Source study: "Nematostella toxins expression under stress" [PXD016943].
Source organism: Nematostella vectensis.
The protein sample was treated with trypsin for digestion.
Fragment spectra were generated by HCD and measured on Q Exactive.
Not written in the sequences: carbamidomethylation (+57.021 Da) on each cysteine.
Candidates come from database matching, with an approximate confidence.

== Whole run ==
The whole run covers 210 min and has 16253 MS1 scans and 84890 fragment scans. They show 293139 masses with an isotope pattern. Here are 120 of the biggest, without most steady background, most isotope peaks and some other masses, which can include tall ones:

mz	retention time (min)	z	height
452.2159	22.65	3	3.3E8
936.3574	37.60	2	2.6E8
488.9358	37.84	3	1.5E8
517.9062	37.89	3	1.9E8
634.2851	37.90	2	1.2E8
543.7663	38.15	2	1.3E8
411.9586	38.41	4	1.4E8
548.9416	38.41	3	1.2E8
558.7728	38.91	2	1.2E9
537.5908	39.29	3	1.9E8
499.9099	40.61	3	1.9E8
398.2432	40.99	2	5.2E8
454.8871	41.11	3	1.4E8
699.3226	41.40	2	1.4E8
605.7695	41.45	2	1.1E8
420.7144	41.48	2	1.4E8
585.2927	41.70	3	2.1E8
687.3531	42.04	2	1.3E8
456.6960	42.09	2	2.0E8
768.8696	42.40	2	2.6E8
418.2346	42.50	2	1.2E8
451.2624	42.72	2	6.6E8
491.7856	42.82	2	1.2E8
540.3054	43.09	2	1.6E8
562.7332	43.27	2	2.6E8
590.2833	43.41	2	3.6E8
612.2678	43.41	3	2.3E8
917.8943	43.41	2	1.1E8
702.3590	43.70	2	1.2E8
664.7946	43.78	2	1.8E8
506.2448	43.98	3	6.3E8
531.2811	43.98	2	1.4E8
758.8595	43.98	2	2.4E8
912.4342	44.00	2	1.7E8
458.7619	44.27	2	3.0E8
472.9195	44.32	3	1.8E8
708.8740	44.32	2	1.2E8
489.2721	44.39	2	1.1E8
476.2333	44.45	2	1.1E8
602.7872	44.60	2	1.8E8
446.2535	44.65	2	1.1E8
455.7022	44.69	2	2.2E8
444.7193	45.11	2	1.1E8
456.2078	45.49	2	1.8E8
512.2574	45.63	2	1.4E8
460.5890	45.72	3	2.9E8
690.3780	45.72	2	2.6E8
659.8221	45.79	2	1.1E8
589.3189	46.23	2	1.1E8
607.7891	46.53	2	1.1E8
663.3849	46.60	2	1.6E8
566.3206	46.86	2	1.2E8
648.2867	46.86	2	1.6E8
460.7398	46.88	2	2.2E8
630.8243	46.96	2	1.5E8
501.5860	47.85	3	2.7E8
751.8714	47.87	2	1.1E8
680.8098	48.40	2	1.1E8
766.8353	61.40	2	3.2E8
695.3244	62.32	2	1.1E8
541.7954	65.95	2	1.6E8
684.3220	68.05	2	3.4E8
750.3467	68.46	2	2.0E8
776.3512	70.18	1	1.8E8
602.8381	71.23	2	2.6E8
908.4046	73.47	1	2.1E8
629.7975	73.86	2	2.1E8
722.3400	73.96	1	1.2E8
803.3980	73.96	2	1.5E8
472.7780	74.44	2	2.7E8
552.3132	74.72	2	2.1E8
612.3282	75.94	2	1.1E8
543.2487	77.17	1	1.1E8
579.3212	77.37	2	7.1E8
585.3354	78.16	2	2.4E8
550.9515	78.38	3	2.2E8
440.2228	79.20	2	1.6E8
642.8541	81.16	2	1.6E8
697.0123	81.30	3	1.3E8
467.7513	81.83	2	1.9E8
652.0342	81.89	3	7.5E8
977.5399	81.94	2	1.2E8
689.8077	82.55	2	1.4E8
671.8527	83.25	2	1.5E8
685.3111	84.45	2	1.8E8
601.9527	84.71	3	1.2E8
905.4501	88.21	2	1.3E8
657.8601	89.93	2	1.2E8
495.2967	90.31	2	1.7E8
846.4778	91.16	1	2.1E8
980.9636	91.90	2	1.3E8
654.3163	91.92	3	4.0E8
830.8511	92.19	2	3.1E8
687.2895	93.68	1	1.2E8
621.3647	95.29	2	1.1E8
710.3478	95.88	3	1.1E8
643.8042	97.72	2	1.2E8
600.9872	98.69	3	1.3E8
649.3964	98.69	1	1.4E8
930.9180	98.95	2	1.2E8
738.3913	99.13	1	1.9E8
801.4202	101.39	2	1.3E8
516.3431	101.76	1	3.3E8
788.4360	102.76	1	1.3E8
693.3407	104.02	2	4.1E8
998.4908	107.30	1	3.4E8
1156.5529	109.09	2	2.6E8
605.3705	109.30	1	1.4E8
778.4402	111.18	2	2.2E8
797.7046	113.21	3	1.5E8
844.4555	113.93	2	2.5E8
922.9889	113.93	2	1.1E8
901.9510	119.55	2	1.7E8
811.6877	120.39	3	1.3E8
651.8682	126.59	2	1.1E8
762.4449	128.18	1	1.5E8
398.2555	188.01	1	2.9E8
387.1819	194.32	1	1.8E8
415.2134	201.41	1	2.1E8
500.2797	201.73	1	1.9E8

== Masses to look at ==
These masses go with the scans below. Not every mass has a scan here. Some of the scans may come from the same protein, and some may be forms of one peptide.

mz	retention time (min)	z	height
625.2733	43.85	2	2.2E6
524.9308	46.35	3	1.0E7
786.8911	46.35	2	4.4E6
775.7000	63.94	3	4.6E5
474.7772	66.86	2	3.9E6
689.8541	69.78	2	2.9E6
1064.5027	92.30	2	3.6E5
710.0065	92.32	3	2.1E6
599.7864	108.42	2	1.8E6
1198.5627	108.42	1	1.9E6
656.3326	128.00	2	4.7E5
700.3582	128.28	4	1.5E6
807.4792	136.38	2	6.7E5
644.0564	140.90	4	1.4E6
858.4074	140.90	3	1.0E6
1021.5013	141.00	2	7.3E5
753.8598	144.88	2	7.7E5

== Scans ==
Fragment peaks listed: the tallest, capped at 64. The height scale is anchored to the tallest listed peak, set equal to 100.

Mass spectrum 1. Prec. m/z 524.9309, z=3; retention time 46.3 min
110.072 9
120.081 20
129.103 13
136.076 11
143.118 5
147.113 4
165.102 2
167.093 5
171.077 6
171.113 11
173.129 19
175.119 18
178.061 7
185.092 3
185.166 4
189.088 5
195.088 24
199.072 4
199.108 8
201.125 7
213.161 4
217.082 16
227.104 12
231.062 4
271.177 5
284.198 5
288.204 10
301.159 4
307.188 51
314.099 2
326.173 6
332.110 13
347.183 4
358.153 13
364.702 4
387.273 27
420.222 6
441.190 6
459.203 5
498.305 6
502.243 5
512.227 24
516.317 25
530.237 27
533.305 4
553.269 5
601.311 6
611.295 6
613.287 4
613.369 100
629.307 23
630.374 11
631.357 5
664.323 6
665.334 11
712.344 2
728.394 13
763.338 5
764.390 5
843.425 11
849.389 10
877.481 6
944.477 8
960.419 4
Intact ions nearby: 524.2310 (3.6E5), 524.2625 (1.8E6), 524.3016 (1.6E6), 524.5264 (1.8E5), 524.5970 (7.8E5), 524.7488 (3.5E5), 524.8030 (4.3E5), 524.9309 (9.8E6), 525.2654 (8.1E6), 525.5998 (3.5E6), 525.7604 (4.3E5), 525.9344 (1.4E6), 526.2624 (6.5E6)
Best match: GHYTAVTDDPEVIR (99%)
Protein: LIM and SH3 domain protein 2 (lasp2, I2G9D1)
What each peak is:
110.072 9 immonium H
120.081 20 none
129.103 13 none
136.076 11 immonium Y
143.118 5 AV-CO internal
147.113 4 none
165.102 2 none
167.093 5 a2
171.077 6 none
171.113 11 AV internal
173.129 19 VT-CO internal
175.119 18 y1
178.061 7 none
185.092 3 none
185.166 4 VI-CO internal
189.088 5 TD-CO internal
195.088 24 b2
199.072 4 TD-H2O internal
199.108 8 PE-CO internal
201.125 7 VT internal
213.161 4 VI internal
217.082 16 TD internal
227.104 12 PE internal
231.062 4 DD internal
271.177 5 y2-NH3
284.198 5 none
288.204 10 y2
301.159 4 none
307.188 51 y5^2
314.099 2 TDD-H2O internal
326.173 6 PEV internal
332.110 13 TDD internal
347.183 4 none
358.153 13 b3
364.702 4 y6^2
387.273 27 y3
420.222 6 none
441.190 6 b4-H2O
459.203 5 b4
498.305 6 y4-H2O
502.243 5 a5
512.227 24 b5-H2O
516.317 25 y4
530.237 27 b5
533.305 4 none
553.269 5 none
601.311 6 a6
611.295 6 b6-H2O
613.287 4 none
613.369 100 y5
629.307 23 b6
630.374 11 none
631.357 5 none
664.323 6 none
665.334 11 none
712.344 2 b7-H2O
728.394 13 y6
763.338 5 none
764.390 5 none
843.425 11 y7
849.389 10 none
877.481 6 none
944.477 8 y8
960.419 4 none

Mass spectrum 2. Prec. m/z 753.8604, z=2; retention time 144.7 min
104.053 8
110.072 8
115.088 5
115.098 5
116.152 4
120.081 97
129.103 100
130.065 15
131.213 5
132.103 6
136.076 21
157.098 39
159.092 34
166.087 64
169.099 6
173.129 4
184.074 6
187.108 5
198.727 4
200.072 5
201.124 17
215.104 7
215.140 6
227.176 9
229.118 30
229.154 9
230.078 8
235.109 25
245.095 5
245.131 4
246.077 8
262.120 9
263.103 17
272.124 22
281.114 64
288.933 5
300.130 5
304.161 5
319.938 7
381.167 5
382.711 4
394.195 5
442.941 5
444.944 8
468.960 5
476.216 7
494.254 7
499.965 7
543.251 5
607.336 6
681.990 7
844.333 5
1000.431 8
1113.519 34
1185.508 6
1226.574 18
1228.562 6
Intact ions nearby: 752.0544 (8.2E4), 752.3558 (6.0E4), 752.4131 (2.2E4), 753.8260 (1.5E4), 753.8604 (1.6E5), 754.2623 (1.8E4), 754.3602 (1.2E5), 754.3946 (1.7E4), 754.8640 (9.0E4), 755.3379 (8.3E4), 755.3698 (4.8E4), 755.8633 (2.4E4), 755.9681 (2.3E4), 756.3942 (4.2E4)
Best match: GVDNSFGHWLLDF (99%)
Protein: Complement component 1 Q subcomponent-binding protein, mitochondrial (NEMVEDRAFT_v1g236681, A7RVJ1)
What each peak is:
104.053 8 none
110.072 8 immonium H
115.088 5 none
115.098 5 none
116.152 4 none
120.081 97 immonium F
129.103 100 a2
130.065 15 none
131.213 5 none
132.103 6 none
136.076 21 none
157.098 39 b2
159.092 34 immonium W
166.087 64 y1
169.099 6 none
173.129 4 none
184.074 6 none
187.108 5 VD-CO internal
198.727 4 none
200.072 5 none
201.124 17 LD-CO internal
215.104 7 VD internal
215.140 6 none
227.176 9 LL internal
229.118 30 LD internal
229.154 9 none
230.078 8 DN internal
235.109 25 SF internal
245.095 5 none
245.131 4 none
246.077 8 none
262.120 9 none
263.103 17 y2-H2O
272.124 22 b3
281.114 64 y2
288.933 5 none
300.130 5 none
304.161 5 none
319.938 7 none
381.167 5 GHW internal
382.711 4 none
394.195 5 y3
442.941 5 none
444.944 8 none
468.960 5 none
476.216 7 none
494.254 7 GHWL internal
499.965 7 none
543.251 5 none
607.336 6 none
681.990 7 none
844.333 5 none
1000.431 8 b9
1113.519 34 b10
1185.508 6 none
1226.574 18 none
1228.562 6 none

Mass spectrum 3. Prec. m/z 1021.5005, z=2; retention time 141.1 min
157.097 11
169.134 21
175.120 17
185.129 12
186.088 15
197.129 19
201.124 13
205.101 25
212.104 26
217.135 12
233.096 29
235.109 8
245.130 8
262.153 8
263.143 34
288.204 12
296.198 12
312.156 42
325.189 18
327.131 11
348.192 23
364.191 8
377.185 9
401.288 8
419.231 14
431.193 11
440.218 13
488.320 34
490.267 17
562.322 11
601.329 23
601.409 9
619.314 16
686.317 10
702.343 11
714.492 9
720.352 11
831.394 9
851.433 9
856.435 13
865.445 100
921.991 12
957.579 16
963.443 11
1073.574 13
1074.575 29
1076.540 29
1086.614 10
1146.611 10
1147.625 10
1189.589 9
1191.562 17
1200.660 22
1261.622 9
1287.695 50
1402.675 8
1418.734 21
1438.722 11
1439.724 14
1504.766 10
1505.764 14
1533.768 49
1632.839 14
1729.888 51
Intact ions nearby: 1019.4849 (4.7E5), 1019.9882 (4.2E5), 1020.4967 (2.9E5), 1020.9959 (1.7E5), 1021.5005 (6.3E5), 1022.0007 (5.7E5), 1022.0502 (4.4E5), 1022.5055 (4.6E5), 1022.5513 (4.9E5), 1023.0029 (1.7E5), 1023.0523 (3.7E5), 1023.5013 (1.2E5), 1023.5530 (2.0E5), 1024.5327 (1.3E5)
Best match: AIYAAETENIDPNLYTML (99%)
Protein: Complement component 1 Q subcomponent-binding protein, mitochondrial (NEMVEDRAFT_v1g236681, A7RVJ1)
What each peak is:
157.097 11 none
169.134 21 none
175.120 17 none
185.129 12 b2
186.088 15 none
197.129 19 none
201.124 13 none
205.101 25 none
212.104 26 none
217.135 12 none
233.096 29 none
235.109 8 none
245.130 8 none
262.153 8 none
263.143 34 y2
288.204 12 none
296.198 12 none
312.156 42 none
325.189 18 none
327.131 11 none
348.192 23 b3
364.191 8 y3
377.185 9 none
401.288 8 none
419.231 14 b4
431.193 11 none
440.218 13 none
488.320 34 none
490.267 17 b5
562.322 11 none
601.329 23 none
601.409 9 none
619.314 16 b6
686.317 10 none
702.343 11 b7-H2O
714.492 9 none
720.352 11 b7
831.394 9 b8-H2O
851.433 9 y7
856.435 13 none
865.445 100 none
921.991 12 none
957.579 16 none
963.443 11 b9
1073.574 13 none
1074.575 29 none
1076.540 29 b10
1086.614 10 none
1146.611 10 none
1147.625 10 none
1189.589 9 none
1191.562 17 b11
1200.660 22 none
1261.622 9 none
1287.695 50 none
1402.675 8 b13
1418.734 21 none
1438.722 11 none
1439.724 14 none
1504.766 10 none
1505.764 14 none
1533.768 49 none
1632.839 14 none
1729.888 51 none

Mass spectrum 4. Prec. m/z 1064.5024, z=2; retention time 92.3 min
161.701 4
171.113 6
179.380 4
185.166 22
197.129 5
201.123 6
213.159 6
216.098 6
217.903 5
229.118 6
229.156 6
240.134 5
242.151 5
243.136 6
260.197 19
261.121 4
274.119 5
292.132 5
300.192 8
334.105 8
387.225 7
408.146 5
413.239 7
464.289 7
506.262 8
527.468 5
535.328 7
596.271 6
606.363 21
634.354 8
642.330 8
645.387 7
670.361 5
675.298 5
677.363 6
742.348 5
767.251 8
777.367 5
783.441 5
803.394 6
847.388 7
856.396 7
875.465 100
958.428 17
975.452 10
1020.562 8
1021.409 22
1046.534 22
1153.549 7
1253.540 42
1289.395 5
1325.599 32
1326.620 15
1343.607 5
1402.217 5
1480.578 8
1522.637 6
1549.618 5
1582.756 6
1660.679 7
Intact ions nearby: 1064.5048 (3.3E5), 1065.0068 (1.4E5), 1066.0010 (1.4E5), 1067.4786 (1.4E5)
Best match: LVSMDEKGDYDPGDAAGFIK (99%)
Protein: Argininosuccinate synthase (NEMVEDRAFT_v1g173898, A7SSL8)
What each peak is:
161.701 4 none
171.113 6 none
179.380 4 none
185.166 22 a2
197.129 5 none
201.123 6 none
213.159 6 b2
216.098 6 none
217.903 5 none
229.118 6 none
229.156 6 none
240.134 5 none
242.151 5 none
243.136 6 none
260.197 19 y2
261.121 4 none
274.119 5 none
292.132 5 none
300.192 8 b3
334.105 8 SMD internal
387.225 7 none
408.146 5 none
413.239 7 none
464.289 7 y4
506.262 8 none
527.468 5 none
535.328 7 y5
596.271 6 none
606.363 21 y6
634.354 8 none
642.330 8 none
645.387 7 none
670.361 5 none
675.298 5 b6
677.363 6 none
742.348 5 none
767.251 8 none
777.367 5 none
783.441 5 none
803.394 6 b7
847.388 7 none
856.396 7 none
875.465 100 y9
958.428 17 y18^2
975.452 10 b9
1020.562 8 none
1021.409 22 none
1046.534 22 none
1153.549 7 y11
1253.540 42 b11
1289.395 5 none
1325.599 32 y13
1326.620 15 none
1343.607 5 none
1402.217 5 none
1480.578 8 none
1522.637 6 b14
1549.618 5 none
1582.756 6 y15
1660.679 7 none

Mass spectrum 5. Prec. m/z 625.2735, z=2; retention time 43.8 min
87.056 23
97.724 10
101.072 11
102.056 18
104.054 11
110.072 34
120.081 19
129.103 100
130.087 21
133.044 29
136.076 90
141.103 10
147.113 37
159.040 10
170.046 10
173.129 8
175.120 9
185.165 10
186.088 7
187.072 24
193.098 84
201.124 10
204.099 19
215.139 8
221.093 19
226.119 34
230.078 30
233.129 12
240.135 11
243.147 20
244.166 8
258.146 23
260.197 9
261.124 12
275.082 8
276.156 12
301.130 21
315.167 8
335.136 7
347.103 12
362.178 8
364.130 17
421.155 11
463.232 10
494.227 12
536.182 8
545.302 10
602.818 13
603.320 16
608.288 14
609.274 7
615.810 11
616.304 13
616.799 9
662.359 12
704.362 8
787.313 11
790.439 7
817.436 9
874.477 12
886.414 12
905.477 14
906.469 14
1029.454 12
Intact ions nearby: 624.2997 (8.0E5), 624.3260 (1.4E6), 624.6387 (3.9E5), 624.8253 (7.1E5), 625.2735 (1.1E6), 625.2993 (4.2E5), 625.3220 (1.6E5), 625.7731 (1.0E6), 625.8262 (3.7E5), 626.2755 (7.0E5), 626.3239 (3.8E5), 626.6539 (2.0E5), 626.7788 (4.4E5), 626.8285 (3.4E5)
Best match: GYNKYPYCNA (99%)
Protein: LIM and SH3 domain protein 2 (lasp2, I2G9D1)
What each peak is:
87.056 23 immonium N
97.724 10 none
101.072 11 none
102.056 18 none
104.054 11 none
110.072 34 none
120.081 19 none
129.103 100 none
130.087 21 none
133.044 29 immonium C(cam)
136.076 90 immonium Y
141.103 10 none
147.113 37 none
159.040 10 none
170.046 10 none
173.129 8 none
175.120 9 none
185.165 10 none
186.088 7 y2-H2O
187.072 24 y2-NH3
193.098 84 a2
201.124 10 none
204.099 19 y2
215.139 8 none
221.093 19 b2
226.119 34 none
230.078 30 none
233.129 12 none
240.135 11 none
243.147 20 none
244.166 8 none
258.146 23 none
260.197 9 none
261.124 12 none
275.082 8 none
276.156 12 none
301.130 21 none
315.167 8 none
335.136 7 b3
347.103 12 y3-NH3
362.178 8 b6^2
364.130 17 y3
421.155 11 PYC internal
463.232 10 b4
494.227 12 none
536.182 8 none
545.302 10 none
602.818 13 none
603.320 16 none
608.288 14 b5-H2O
609.274 7 b5-NH3
615.810 11 none
616.304 13 none
616.799 9 none
662.359 12 none
704.362 8 none
787.313 11 y6
790.439 7 none
817.436 9 none
874.477 12 none
886.414 12 b7
905.477 14 none
906.469 14 none
1029.454 12 y8

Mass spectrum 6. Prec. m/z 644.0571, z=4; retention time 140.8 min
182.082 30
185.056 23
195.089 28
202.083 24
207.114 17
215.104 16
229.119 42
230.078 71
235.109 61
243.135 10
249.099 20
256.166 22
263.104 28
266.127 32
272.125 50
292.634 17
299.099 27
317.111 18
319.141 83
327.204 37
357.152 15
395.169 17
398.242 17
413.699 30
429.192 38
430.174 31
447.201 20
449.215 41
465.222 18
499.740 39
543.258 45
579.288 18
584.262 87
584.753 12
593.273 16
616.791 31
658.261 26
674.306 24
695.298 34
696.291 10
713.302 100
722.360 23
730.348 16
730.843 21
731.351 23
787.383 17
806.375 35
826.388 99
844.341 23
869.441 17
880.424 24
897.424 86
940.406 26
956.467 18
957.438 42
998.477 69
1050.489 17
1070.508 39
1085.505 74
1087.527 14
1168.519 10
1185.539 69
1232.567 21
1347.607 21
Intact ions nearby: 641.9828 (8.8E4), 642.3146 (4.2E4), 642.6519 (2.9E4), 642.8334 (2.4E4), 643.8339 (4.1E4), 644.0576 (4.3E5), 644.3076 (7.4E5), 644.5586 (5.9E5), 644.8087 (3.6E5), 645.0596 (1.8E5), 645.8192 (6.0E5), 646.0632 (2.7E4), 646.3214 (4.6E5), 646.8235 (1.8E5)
Compared with scan 2, the neutral mass is about 1066.49 Da heavier. Recurring here: scan 2's b3. Moved by the same mass: that scan's y1 to 1232.567 (y10 here), y2 to 1347.607 (y11 here).
Best match: GVDNSFGHWLLDFSTAIEHQHY (99%)
Protein: Complement component 1 Q subcomponent-binding protein, mitochondrial (NEMVEDRAFT_v1g236681, A7RVJ1)
What each peak is:
182.082 30 y1
185.056 23 none
195.089 28 GH internal
202.083 24 NS internal
207.114 17 SF-CO internal
215.104 16 VD internal
229.119 42 LD internal
230.078 71 DN internal
235.109 61 SF internal
243.135 10 IE internal
249.099 20 none
256.166 22 none
263.104 28 DF internal
266.127 32 HQ internal
272.125 50 b3
292.634 17 y4^2
299.099 27 DNS-H2O internal
317.111 18 DNS internal
319.141 83 y2
327.204 37 none
357.152 15 y5^2
395.169 17 EHQ internal
398.242 17 none
413.699 30 y6^2
429.192 38 y3-H2O
430.174 31 y3-NH3
447.201 20 y3
449.215 41 y7^2
465.222 18 none
499.740 39 y8^2
543.258 45 y9^2
579.288 18 none
584.262 87 y4
584.753 12 none
593.273 16 none
616.791 31 y10^2
658.261 26 none
674.306 24 y11^2
695.298 34 y5-H2O
696.291 10 none
713.302 100 y5
722.360 23 none
730.348 16 none
730.843 21 y12^2
731.351 23 y12^2 iso1
787.383 17 y13^2
806.375 35 y20^3
826.388 99 y6
844.341 23 none
869.441 17 none
880.424 24 y14^2
897.424 86 y7
940.406 26 none
956.467 18 none
957.438 42 none
998.477 69 y8
1050.489 17 none
1070.508 39 none
1085.505 74 y9
1087.527 14 none
1168.519 10 none
1185.539 69 none
1232.567 21 y10
1347.607 21 y11

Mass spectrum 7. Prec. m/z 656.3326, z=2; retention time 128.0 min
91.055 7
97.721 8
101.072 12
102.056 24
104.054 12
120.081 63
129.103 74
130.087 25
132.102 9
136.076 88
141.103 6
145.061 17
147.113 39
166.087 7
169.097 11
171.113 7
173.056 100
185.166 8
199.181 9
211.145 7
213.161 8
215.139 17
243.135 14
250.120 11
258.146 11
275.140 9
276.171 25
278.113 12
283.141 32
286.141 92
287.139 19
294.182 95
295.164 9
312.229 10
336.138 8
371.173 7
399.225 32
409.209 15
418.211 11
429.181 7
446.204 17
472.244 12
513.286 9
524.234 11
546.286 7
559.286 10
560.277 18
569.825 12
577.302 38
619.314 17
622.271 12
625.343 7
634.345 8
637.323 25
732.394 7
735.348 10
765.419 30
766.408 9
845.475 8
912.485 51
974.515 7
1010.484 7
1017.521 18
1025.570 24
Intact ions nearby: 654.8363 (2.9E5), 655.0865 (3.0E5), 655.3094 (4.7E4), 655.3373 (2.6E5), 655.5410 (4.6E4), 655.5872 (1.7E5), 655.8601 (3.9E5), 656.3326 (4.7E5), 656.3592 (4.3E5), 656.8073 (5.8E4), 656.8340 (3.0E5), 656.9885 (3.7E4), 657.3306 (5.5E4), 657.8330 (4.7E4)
Best match: TGQFGMIPANYL (75%)
Protein: LIM and SH3 domain protein 2 (lasp2, I2G9D1), if the peptide is right
What each peak is:
91.055 7 none
97.721 8 none
101.072 12 immonium Q
102.056 24 none
104.054 12 immonium M
120.081 63 immonium F
129.103 74 none
130.087 25 none
132.102 9 y1
136.076 88 immonium Y
141.103 6 none
145.061 17 none
147.113 39 none
166.087 7 none
169.097 11 none
171.113 7 none
173.056 100 none
185.166 8 none
199.181 9 none
211.145 7 none
213.161 8 none
215.139 17 none
243.135 14 none
250.120 11 none
258.146 11 none
275.140 9 none
276.171 25 none
278.113 12 none
283.141 32 PAN internal
286.141 92 none
287.139 19 b3
294.182 95 none
295.164 9 y2
312.229 10 none
336.138 8 FGM internal
371.173 7 none
399.225 32 none
409.209 15 y3
418.211 11 none
429.181 7 none
446.204 17 PANY internal
472.244 12 none
513.286 9 none
524.234 11 none
546.286 7 none
559.286 10 none
560.277 18 y5-NH3
569.825 12 none
577.302 38 y5
619.314 17 none
622.271 12 b6
625.343 7 none
634.345 8 none
637.323 25 none
732.394 7 none
735.348 10 b7
765.419 30 none
766.408 9 none
845.475 8 none
912.485 51 none
974.515 7 none
1010.484 7 none
1017.521 18 none
1025.570 24 none

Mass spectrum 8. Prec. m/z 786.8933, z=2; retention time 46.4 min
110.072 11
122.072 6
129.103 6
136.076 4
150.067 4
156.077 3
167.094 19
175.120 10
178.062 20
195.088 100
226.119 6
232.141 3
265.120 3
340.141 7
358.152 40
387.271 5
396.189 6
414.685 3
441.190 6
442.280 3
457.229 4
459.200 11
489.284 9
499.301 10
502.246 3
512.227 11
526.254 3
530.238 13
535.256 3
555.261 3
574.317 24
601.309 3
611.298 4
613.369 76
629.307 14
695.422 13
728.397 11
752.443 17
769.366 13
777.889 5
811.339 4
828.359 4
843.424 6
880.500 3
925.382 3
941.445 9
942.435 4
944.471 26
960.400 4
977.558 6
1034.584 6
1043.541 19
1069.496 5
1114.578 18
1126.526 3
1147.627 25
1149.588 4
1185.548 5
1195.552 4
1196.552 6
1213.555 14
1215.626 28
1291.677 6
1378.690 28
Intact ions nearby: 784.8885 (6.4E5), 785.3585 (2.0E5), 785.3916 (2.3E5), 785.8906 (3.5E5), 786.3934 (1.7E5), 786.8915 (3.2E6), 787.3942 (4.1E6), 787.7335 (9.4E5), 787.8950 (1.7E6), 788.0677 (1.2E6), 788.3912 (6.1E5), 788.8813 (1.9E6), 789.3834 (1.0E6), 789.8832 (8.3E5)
Same neutral mass as scan 1, at another charge and at about the same time. Shared peaks include that scan's b5, b6, y1, y3, y5, y6, y7 and y8.
Best match: GHYTAVTDDPEVIR (99%)
Protein: LIM and SH3 domain protein 2 (lasp2, I2G9D1)
What each peak is:
110.072 11 immonium H
122.072 6 none
129.103 6 none
136.076 4 immonium Y
150.067 4 none
156.077 3 none
167.094 19 a2
175.120 10 y1
178.062 20 none
195.088 100 b2
226.119 6 none
232.141 3 none
265.120 3 YT internal
340.141 7 b3-H2O
358.152 40 b3
387.271 5 y3
396.189 6 none
414.685 3 none
441.190 6 b4-H2O
442.280 3 none
457.229 4 none
459.200 11 b4
489.284 9 none
499.301 10 none
502.246 3 a5
512.227 11 b5-H2O
526.254 3 none
530.238 13 b5
535.256 3 none
555.261 3 none
574.317 24 none
601.309 3 a6
611.298 4 b6-H2O
613.369 76 y5
629.307 14 b6
695.422 13 none
728.397 11 y6
752.443 17 none
769.366 13 none
777.889 5 p-H2O^2
811.339 4 none
828.359 4 none
843.424 6 y7
880.500 3 none
925.382 3 none
941.445 9 none
942.435 4 none
944.471 26 y8
960.400 4 none
977.558 6 none
1034.584 6 none
1043.541 19 y9
1069.496 5 none
1114.578 18 y10
1126.526 3 none
1147.627 25 none
1149.588 4 none
1185.548 5 none
1195.552 4 none
1196.552 6 none
1213.555 14 none
1215.626 28 y11
1291.677 6 none
1378.690 28 y12

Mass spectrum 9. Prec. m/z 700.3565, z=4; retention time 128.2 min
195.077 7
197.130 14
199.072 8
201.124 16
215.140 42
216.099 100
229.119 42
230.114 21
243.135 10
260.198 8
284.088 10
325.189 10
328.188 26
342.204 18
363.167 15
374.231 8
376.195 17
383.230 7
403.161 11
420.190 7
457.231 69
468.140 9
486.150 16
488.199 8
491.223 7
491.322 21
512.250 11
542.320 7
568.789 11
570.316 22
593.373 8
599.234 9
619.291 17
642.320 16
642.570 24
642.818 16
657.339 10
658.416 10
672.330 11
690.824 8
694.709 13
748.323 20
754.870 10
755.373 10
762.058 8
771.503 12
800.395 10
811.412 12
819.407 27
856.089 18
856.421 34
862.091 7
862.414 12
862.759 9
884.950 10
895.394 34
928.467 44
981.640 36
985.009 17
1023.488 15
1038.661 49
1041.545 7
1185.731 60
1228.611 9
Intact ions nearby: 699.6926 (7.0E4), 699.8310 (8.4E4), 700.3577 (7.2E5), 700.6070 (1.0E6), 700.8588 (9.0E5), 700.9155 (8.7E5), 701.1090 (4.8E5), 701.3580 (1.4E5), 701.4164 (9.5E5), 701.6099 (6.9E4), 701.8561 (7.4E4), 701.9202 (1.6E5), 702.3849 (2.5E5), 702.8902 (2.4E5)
Best match: LTQGDSDLLSFLKDEIKFEQDNSR (99%)
Protein: Complement component 1 Q subcomponent-binding protein, mitochondrial (NEMVEDRAFT_v1g236681, A7RVJ1)
What each peak is:
195.077 7 none
197.130 14 b2-H2O
199.072 8 none
201.124 16 none
215.140 42 b2
216.099 100 none
229.119 42 none
230.114 21 none
243.135 10 none
260.198 8 none
284.088 10 none
325.189 10 b3-H2O
328.188 26 none
342.204 18 DLL internal
363.167 15 none
374.231 8 none
376.195 17 y3
383.230 7 none
403.161 11 none
420.190 7 none
457.231 69 none
468.140 9 none
486.150 16 none
488.199 8 none
491.223 7 y4
491.322 21 none
512.250 11 y8^2
542.320 7 none
568.789 11 y9^2
570.316 22 none
593.373 8 none
599.234 9 none
619.291 17 none
642.320 16 none
642.570 24 none
642.818 16 none
657.339 10 none
658.416 10 none
672.330 11 none
690.824 8 y11^2
694.709 13 y17^3
748.323 20 y6
754.870 10 y12^2
755.373 10 y12^2 iso1
762.058 8 y19^3
771.503 12 none
800.395 10 y20^3
811.412 12 y13^2
819.407 27 y21^3
856.089 18 none
856.421 34 none
862.091 7 y22^3
862.414 12 none
862.759 9 none
884.950 10 y14^2
895.394 34 y7
928.467 44 y15^2
981.640 36 none
985.009 17 y16^2
1023.488 15 y8
1038.661 49 none
1041.545 7 y17^2
1185.731 60 none
1228.611 9 y21^2

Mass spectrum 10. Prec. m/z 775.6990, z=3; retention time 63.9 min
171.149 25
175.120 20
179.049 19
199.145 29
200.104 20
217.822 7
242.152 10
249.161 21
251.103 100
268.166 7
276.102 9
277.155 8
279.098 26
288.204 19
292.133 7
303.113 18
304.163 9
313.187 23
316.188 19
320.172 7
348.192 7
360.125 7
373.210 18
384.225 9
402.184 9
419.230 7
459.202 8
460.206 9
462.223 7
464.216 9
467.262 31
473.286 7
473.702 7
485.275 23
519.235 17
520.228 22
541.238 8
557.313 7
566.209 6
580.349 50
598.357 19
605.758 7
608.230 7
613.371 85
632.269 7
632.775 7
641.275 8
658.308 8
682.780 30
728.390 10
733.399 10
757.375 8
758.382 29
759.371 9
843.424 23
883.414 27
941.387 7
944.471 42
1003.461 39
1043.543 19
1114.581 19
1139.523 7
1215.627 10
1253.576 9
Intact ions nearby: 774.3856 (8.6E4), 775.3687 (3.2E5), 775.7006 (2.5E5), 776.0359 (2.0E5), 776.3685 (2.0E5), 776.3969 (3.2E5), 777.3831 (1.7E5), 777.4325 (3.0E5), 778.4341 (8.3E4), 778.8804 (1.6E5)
Best match: DYEESKGHYTAVTDDPEVIR isolated at M+1 (99%)
Protein: LIM and SH3 domain protein 2 (lasp2, I2G9D1)
What each peak is:
171.149 25 none
175.120 20 y1
179.049 19 none
199.145 29 none
200.104 20 none
217.822 7 none
242.152 10 none
249.161 21 none
251.103 100 a2
268.166 7 none
276.102 9 none
277.155 8 none
279.098 26 b2
288.204 19 y2
292.133 7 none
303.113 18 none
304.163 9 none
313.187 23 none
316.188 19 none
320.172 7 none
348.192 7 none
360.125 7 none
373.210 18 TAVT internal
384.225 9 none
402.184 9 none
419.230 7 none
459.202 8 GHYT internal
460.206 9 none
462.223 7 none
464.216 9 none
467.262 31 none
473.286 7 none
473.702 7 b8^2
485.275 23 none
519.235 17 none
520.228 22 none
541.238 8 none
557.313 7 none
566.209 6 none
580.349 50 none
598.357 19 none
605.758 7 b10^2
608.230 7 none
613.371 85 y5
632.269 7 b11-H2O^2
632.775 7 b11-H2O^2 iso1
641.275 8 b11^2
658.308 8 none
682.780 30 none
728.390 10 none
733.399 10 none
757.375 8 none
758.382 29 y13^2
759.371 9 none
843.424 23 y7
883.414 27 none
941.387 7 none
944.471 42 y8
1003.461 39 none
1043.543 19 y9
1114.581 19 y10
1139.523 7 none
1215.627 10 y11
1253.576 9 none

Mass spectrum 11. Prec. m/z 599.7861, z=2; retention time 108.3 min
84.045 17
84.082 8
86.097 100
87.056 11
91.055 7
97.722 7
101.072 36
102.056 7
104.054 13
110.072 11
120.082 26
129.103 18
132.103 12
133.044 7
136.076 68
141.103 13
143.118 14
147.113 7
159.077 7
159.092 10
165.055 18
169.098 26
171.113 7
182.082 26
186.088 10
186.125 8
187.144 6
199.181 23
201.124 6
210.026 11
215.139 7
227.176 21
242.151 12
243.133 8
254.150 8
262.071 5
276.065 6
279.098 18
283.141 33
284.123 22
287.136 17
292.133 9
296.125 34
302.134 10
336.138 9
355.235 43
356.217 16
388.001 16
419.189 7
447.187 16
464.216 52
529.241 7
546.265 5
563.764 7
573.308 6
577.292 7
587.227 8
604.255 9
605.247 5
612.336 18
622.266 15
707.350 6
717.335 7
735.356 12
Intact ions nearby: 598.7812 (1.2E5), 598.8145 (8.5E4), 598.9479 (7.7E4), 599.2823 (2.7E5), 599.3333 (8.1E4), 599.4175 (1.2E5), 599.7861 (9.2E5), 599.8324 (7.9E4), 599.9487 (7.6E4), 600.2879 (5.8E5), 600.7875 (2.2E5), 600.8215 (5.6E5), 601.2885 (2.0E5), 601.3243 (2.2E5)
Best match: TGQFGMIPANY (99%)
Protein: LIM and SH3 domain protein 2 (lasp2, I2G9D1)
What each peak is:
84.045 17 immonium Q-NH3
84.082 8 none
86.097 100 immonium L/I
87.056 11 immonium N
91.055 7 none
97.722 7 none
101.072 36 immonium Q
102.056 7 none
104.054 13 immonium M
110.072 11 none
120.082 26 immonium F
129.103 18 none
132.103 12 none
133.044 7 none
136.076 68 immonium Y
141.103 13 PA-CO internal
143.118 14 none
147.113 7 none
159.077 7 b2
159.092 10 none
165.055 18 none
169.098 26 PA internal
171.113 7 none
182.082 26 y1
186.088 10 GQ internal
186.125 8 none
187.144 6 none
199.181 23 none
201.124 6 none
210.026 11 none
215.139 7 none
227.176 21 none
242.151 12 none
243.133 8 none
254.150 8 none
262.071 5 none
276.065 6 none
279.098 18 y2-NH3
283.141 33 PAN internal
284.123 22 none
287.136 17 b3
292.133 9 none
296.125 34 y2
302.134 10 none
336.138 9 FGM internal
355.235 43 none
356.217 16 none
388.001 16 none
419.189 7 none
447.187 16 y4-NH3
464.216 52 y4
529.241 7 none
546.265 5 none
563.764 7 none
573.308 6 none
577.292 7 none
587.227 8 none
604.255 9 b6-H2O
605.247 5 b6-NH3
612.336 18 none
622.266 15 b6
707.350 6 none
717.335 7 b7-H2O
735.356 12 b7

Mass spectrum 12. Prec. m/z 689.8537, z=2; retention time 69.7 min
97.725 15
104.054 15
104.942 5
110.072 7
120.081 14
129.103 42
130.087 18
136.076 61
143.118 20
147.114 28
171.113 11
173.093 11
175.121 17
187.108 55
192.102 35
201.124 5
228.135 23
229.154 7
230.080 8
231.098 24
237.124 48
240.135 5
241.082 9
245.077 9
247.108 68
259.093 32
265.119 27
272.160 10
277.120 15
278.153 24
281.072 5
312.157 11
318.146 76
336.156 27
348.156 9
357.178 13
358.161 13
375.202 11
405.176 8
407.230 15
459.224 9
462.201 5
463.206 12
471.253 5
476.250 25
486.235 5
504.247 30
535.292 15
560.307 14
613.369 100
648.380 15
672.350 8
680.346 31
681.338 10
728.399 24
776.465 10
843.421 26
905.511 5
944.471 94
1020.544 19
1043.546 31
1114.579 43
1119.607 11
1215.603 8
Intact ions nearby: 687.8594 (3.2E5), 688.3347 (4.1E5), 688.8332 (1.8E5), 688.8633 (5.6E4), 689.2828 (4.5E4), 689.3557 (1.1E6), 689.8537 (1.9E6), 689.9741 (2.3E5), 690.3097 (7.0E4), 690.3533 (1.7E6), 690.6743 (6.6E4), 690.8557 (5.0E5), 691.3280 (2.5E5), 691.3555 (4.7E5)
Against scan 1, this peptide measures about 194.08 Da lighter. The peaks in common include scan 1's y1, y5, y6, y7 and y8. Moved by the same mass: scan 1's b4 to 265.119 (b2 here), b5 to 336.156 (b3 here).
Best match: YTAVTDDPEVIR (99%)
Protein: LIM and SH3 domain protein 2 (lasp2, I2G9D1)
What each peak is:
97.725 15 none
104.054 15 none
104.942 5 none
110.072 7 none
120.081 14 none
129.103 42 none
130.087 18 none
136.076 61 immonium Y
143.118 20 AV-CO internal
147.114 28 none
171.113 11 AV internal
173.093 11 TA internal
175.121 17 y1
187.108 55 none
192.102 35 none
201.124 5 VT internal
228.135 23 none
229.154 7 none
230.080 8 none
231.098 24 none
237.124 48 a2
240.135 5 none
241.082 9 none
245.077 9 none
247.108 68 b2-H2O
259.093 32 none
265.119 27 b2
272.160 10 TAV internal
277.120 15 none
278.153 24 none
281.072 5 none
312.157 11 none
318.146 76 b3-H2O
336.156 27 b3
348.156 9 none
357.178 13 none
358.161 13 none
375.202 11 none
405.176 8 none
407.230 15 none
459.224 9 none
462.201 5 none
463.206 12 none
471.253 5 none
476.250 25 none
486.235 5 none
504.247 30 none
535.292 15 none
560.307 14 none
613.369 100 y5
648.380 15 none
672.350 8 none
680.346 31 none
681.338 10 p-NH3^2
728.399 24 y6
776.465 10 none
843.421 26 y7
905.511 5 none
944.471 94 y8
1020.544 19 none
1043.546 31 y9
1114.579 43 y10
1119.607 11 none
1215.603 8 none

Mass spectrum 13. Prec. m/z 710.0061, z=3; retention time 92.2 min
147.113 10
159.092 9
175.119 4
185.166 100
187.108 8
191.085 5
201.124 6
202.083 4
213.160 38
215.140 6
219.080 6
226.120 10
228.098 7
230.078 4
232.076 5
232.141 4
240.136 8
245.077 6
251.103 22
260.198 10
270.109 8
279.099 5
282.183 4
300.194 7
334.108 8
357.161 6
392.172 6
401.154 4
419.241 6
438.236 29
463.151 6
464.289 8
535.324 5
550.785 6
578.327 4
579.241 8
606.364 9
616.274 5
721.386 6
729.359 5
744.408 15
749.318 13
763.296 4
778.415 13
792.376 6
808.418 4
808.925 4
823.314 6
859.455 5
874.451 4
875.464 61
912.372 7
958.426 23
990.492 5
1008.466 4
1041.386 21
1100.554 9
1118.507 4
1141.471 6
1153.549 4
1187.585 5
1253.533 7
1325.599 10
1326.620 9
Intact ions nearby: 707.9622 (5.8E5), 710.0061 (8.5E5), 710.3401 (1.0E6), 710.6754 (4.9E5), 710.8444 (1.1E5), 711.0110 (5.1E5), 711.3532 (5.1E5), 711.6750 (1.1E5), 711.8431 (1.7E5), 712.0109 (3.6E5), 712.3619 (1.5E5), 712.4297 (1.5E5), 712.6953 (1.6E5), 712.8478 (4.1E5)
The same neutral mass as scan 4, in a different charge state and at about the same time. The peaks in common include that scan's y2, y4, y5, y6, y9, y11, y13 and y18^2.
Best match: LVSMDEKGDYDPGDAAGFIK (99%)
Protein: Argininosuccinate synthase (NEMVEDRAFT_v1g173898, A7SSL8)
What each peak is:
147.113 10 y1
159.092 9 none
175.119 4 none
185.166 100 a2
187.108 8 VS internal
191.085 5 SM-CO internal
201.124 6 none
202.083 4 none
213.160 38 b2
215.140 6 none
219.080 6 SM internal
226.120 10 none
228.098 7 none
230.078 4 none
232.076 5 none
232.141 4 none
240.136 8 none
245.077 6 DE internal
251.103 22 DY-CO internal
260.198 10 y2
270.109 8 DPG internal
279.099 5 DY internal
282.183 4 b3-H2O
300.194 7 b3
334.108 8 SMD internal
357.161 6 none
392.172 6 none
401.154 4 none
419.241 6 none
438.236 29 y9^2
463.151 6 SMDE internal
464.289 8 y4
535.324 5 y5
550.785 6 none
578.327 4 none
579.241 8 none
606.364 9 y6
616.274 5 none
721.386 6 y7
729.359 5 none
744.408 15 none
749.318 13 none
763.296 4 none
778.415 13 y8
792.376 6 none
808.418 4 none
808.925 4 none
823.314 6 none
859.455 5 none
874.451 4 none
875.464 61 y9
912.372 7 none
958.426 23 y18^2
990.492 5 y10
1008.466 4 none
1041.386 21 none
1100.554 9 none
1118.507 4 none
1141.471 6 none
1153.549 4 y11
1187.585 5 none
1253.533 7 b11
1325.599 10 y13
1326.620 9 none

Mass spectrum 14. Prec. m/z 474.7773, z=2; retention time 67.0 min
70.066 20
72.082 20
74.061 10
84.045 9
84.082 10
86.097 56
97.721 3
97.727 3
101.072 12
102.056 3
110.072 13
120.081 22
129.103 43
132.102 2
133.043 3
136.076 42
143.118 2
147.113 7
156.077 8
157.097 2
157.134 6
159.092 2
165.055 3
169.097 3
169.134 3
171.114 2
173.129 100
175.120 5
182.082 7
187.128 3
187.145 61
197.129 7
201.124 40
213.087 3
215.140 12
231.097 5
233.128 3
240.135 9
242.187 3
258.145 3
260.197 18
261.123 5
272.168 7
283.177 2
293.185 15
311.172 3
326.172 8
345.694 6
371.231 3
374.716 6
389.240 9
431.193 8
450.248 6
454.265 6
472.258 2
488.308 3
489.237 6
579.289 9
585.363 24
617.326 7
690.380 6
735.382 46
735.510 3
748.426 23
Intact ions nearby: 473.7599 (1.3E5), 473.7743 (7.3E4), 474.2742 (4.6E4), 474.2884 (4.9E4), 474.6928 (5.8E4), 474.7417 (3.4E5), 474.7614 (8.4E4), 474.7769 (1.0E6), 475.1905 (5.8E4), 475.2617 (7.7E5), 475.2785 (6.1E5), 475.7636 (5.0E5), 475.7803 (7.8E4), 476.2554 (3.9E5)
Best match: TVYPVEKL (99%)
Protein: LIM and SH3 domain protein 2 (lasp2, I2G9D1)
What each peak is:
70.066 20 immonium P
72.082 20 immonium V
74.061 10 a1
84.045 9 immonium E-H2O
84.082 10 immonium K-NH3
86.097 56 immonium L/I
97.721 3 none
97.727 3 none
101.072 12 none
102.056 3 immonium E
110.072 13 none
120.081 22 none
129.103 43 none
132.102 2 y1
133.043 3 none
136.076 42 immonium Y
143.118 2 none
147.113 7 none
156.077 8 none
157.097 2 none
157.134 6 none
159.092 2 none
165.055 3 none
169.097 3 none
169.134 3 PV-CO internal
171.114 2 none
173.129 100 a2
175.120 5 none
182.082 7 none
187.128 3 none
187.145 61 none
197.129 7 PV internal
201.124 40 b2
213.087 3 none
215.140 12 none
231.097 5 none
233.128 3 YP-CO internal
240.135 9 EK-H2O internal
242.187 3 y2-H2O
258.145 3 EK internal
260.197 18 y2
261.123 5 YP internal
272.168 7 none
283.177 2 none
293.185 15 y5^2
311.172 3 none
326.172 8 PVE internal
345.694 6 none
371.231 3 y3-H2O
374.716 6 y6^2
389.240 9 y3
431.193 8 none
450.248 6 none
454.265 6 PVEK internal
472.258 2 none
488.308 3 y4
489.237 6 YPVE internal
579.289 9 none
585.363 24 y5
617.326 7 none
690.380 6 none
735.382 46 none
735.510 3 none
748.426 23 y6

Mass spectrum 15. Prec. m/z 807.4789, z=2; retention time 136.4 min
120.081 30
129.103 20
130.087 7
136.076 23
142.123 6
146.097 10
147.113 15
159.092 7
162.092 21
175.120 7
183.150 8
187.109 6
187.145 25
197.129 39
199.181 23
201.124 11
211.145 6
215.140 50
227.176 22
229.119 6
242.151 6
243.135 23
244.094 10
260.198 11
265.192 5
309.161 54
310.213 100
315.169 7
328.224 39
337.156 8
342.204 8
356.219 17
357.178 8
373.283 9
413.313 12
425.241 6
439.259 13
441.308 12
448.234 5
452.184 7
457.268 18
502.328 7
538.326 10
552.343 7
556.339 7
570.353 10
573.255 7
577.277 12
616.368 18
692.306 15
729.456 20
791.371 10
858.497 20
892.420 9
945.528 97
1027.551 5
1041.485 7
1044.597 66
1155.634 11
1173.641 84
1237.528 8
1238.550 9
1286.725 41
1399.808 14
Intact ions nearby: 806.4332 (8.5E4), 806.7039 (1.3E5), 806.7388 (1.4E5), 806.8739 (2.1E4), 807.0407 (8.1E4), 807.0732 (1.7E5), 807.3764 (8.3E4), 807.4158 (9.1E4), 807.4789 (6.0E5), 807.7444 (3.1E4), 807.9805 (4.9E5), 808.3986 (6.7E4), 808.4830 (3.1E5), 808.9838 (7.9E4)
Best match: LTLLEVSELNELLK (99%)
Protein: Large ribosomal subunit protein bL12m (NEMVEDRAFT_v1g123898, A7SMP9)
What each peak is:
120.081 30 none
129.103 20 y1-H2O
130.087 7 y1-NH3
136.076 23 none
142.123 6 none
146.097 10 none
147.113 15 y1
159.092 7 none
162.092 21 none
175.120 7 none
183.150 8 none
187.109 6 VS internal
187.145 25 a2
197.129 39 b2-H2O
199.181 23 LL-CO internal
201.124 11 EV-CO internal
211.145 6 none
215.140 50 b2
227.176 22 LL internal
229.119 6 EV internal
242.151 6 none
243.135 23 LE internal
244.094 10 NE internal
260.198 11 y2
265.192 5 none
309.161 54 none
310.213 100 b3-H2O
315.169 7 none
328.224 39 b3
337.156 8 none
342.204 8 LEV internal
356.219 17 LLE internal
357.178 8 ELN internal
373.283 9 y3
413.313 12 a4
425.241 6 none
439.259 13 none
441.308 12 b4
448.234 5 none
452.184 7 none
457.268 18 TLLE internal
502.328 7 y4
538.326 10 none
552.343 7 b5-H2O
556.339 7 none
570.353 10 b5
573.255 7 none
577.277 12 none
616.368 18 y5
692.306 15 none
729.456 20 y6
791.371 10 none
858.497 20 y7
892.420 9 none
945.528 97 y8
1027.551 5 none
1041.485 7 none
1044.597 66 y9
1155.634 11 y10-H2O
1173.641 84 y10
1237.528 8 none
1238.550 9 none
1286.725 41 y11
1399.808 14 y12

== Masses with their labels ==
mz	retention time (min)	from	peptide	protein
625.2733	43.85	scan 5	GYNKYPYCNA	lasp2
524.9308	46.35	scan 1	GHYTAVTDDPEVIR	lasp2
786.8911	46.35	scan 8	GHYTAVTDDPEVIR	lasp2
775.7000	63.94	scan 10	DYEESKGHYTAVTDDPEVIR isolated at M+1	lasp2
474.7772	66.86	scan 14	TVYPVEKL	lasp2
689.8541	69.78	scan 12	YTAVTDDPEVIR	lasp2
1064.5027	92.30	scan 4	LVSMDEKGDYDPGDAAGFIK	Argininosuccinate synthase (A7SSL8)
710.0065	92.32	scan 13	LVSMDEKGDYDPGDAAGFIK	Argininosuccinate synthase (A7SSL8)
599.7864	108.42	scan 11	TGQFGMIPANY	lasp2
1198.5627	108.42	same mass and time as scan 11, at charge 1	TGQFGMIPANY	lasp2
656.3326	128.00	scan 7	TGQFGMIPANYL (uncertain)	lasp2, if the peptide is right
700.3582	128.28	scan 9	LTQGDSDLLSFLKDEIKFEQDNSR	Complement component 1 Q subcomponent-binding protein, mitochondrial (A7RVJ1)
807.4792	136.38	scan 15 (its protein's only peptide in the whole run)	LTLLEVSELNELLK	Large ribosomal subunit protein bL12m (A7SMP9) (rests on one peptide)
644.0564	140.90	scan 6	GVDNSFGHWLLDFSTAIEHQHY	Complement component 1 Q subcomponent-binding protein, mitochondrial (A7RVJ1)
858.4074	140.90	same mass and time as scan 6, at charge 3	GVDNSFGHWLLDFSTAIEHQHY	Complement component 1 Q subcomponent-binding protein, mitochondrial (A7RVJ1)
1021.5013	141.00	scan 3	AIYAAETENIDPNLYTML	Complement component 1 Q subcomponent-binding protein, mitochondrial (A7RVJ1)
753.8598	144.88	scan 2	GVDNSFGHWLLDF	Complement component 1 Q subcomponent-binding protein, mitochondrial (A7RVJ1)

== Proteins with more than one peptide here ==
- Scans 1, 5, 8, 10, 11, 12 and 14: 6 peptides of LIM and SH3 domain protein 2 (lasp2, I2G9D1). These scans cover residues 11-18, 46-55, 89-108 and 229-239 of its 243 residues. Scan 7 may belong here too.
- Scans 2, 3, 6 and 9: 4 peptides of Complement component 1 Q subcomponent-binding protein, mitochondrial (NEMVEDRAFT_v1g236681, A7RVJ1). These scans cover residues 63-86, 213-230 and 238-259 of its 273 residues.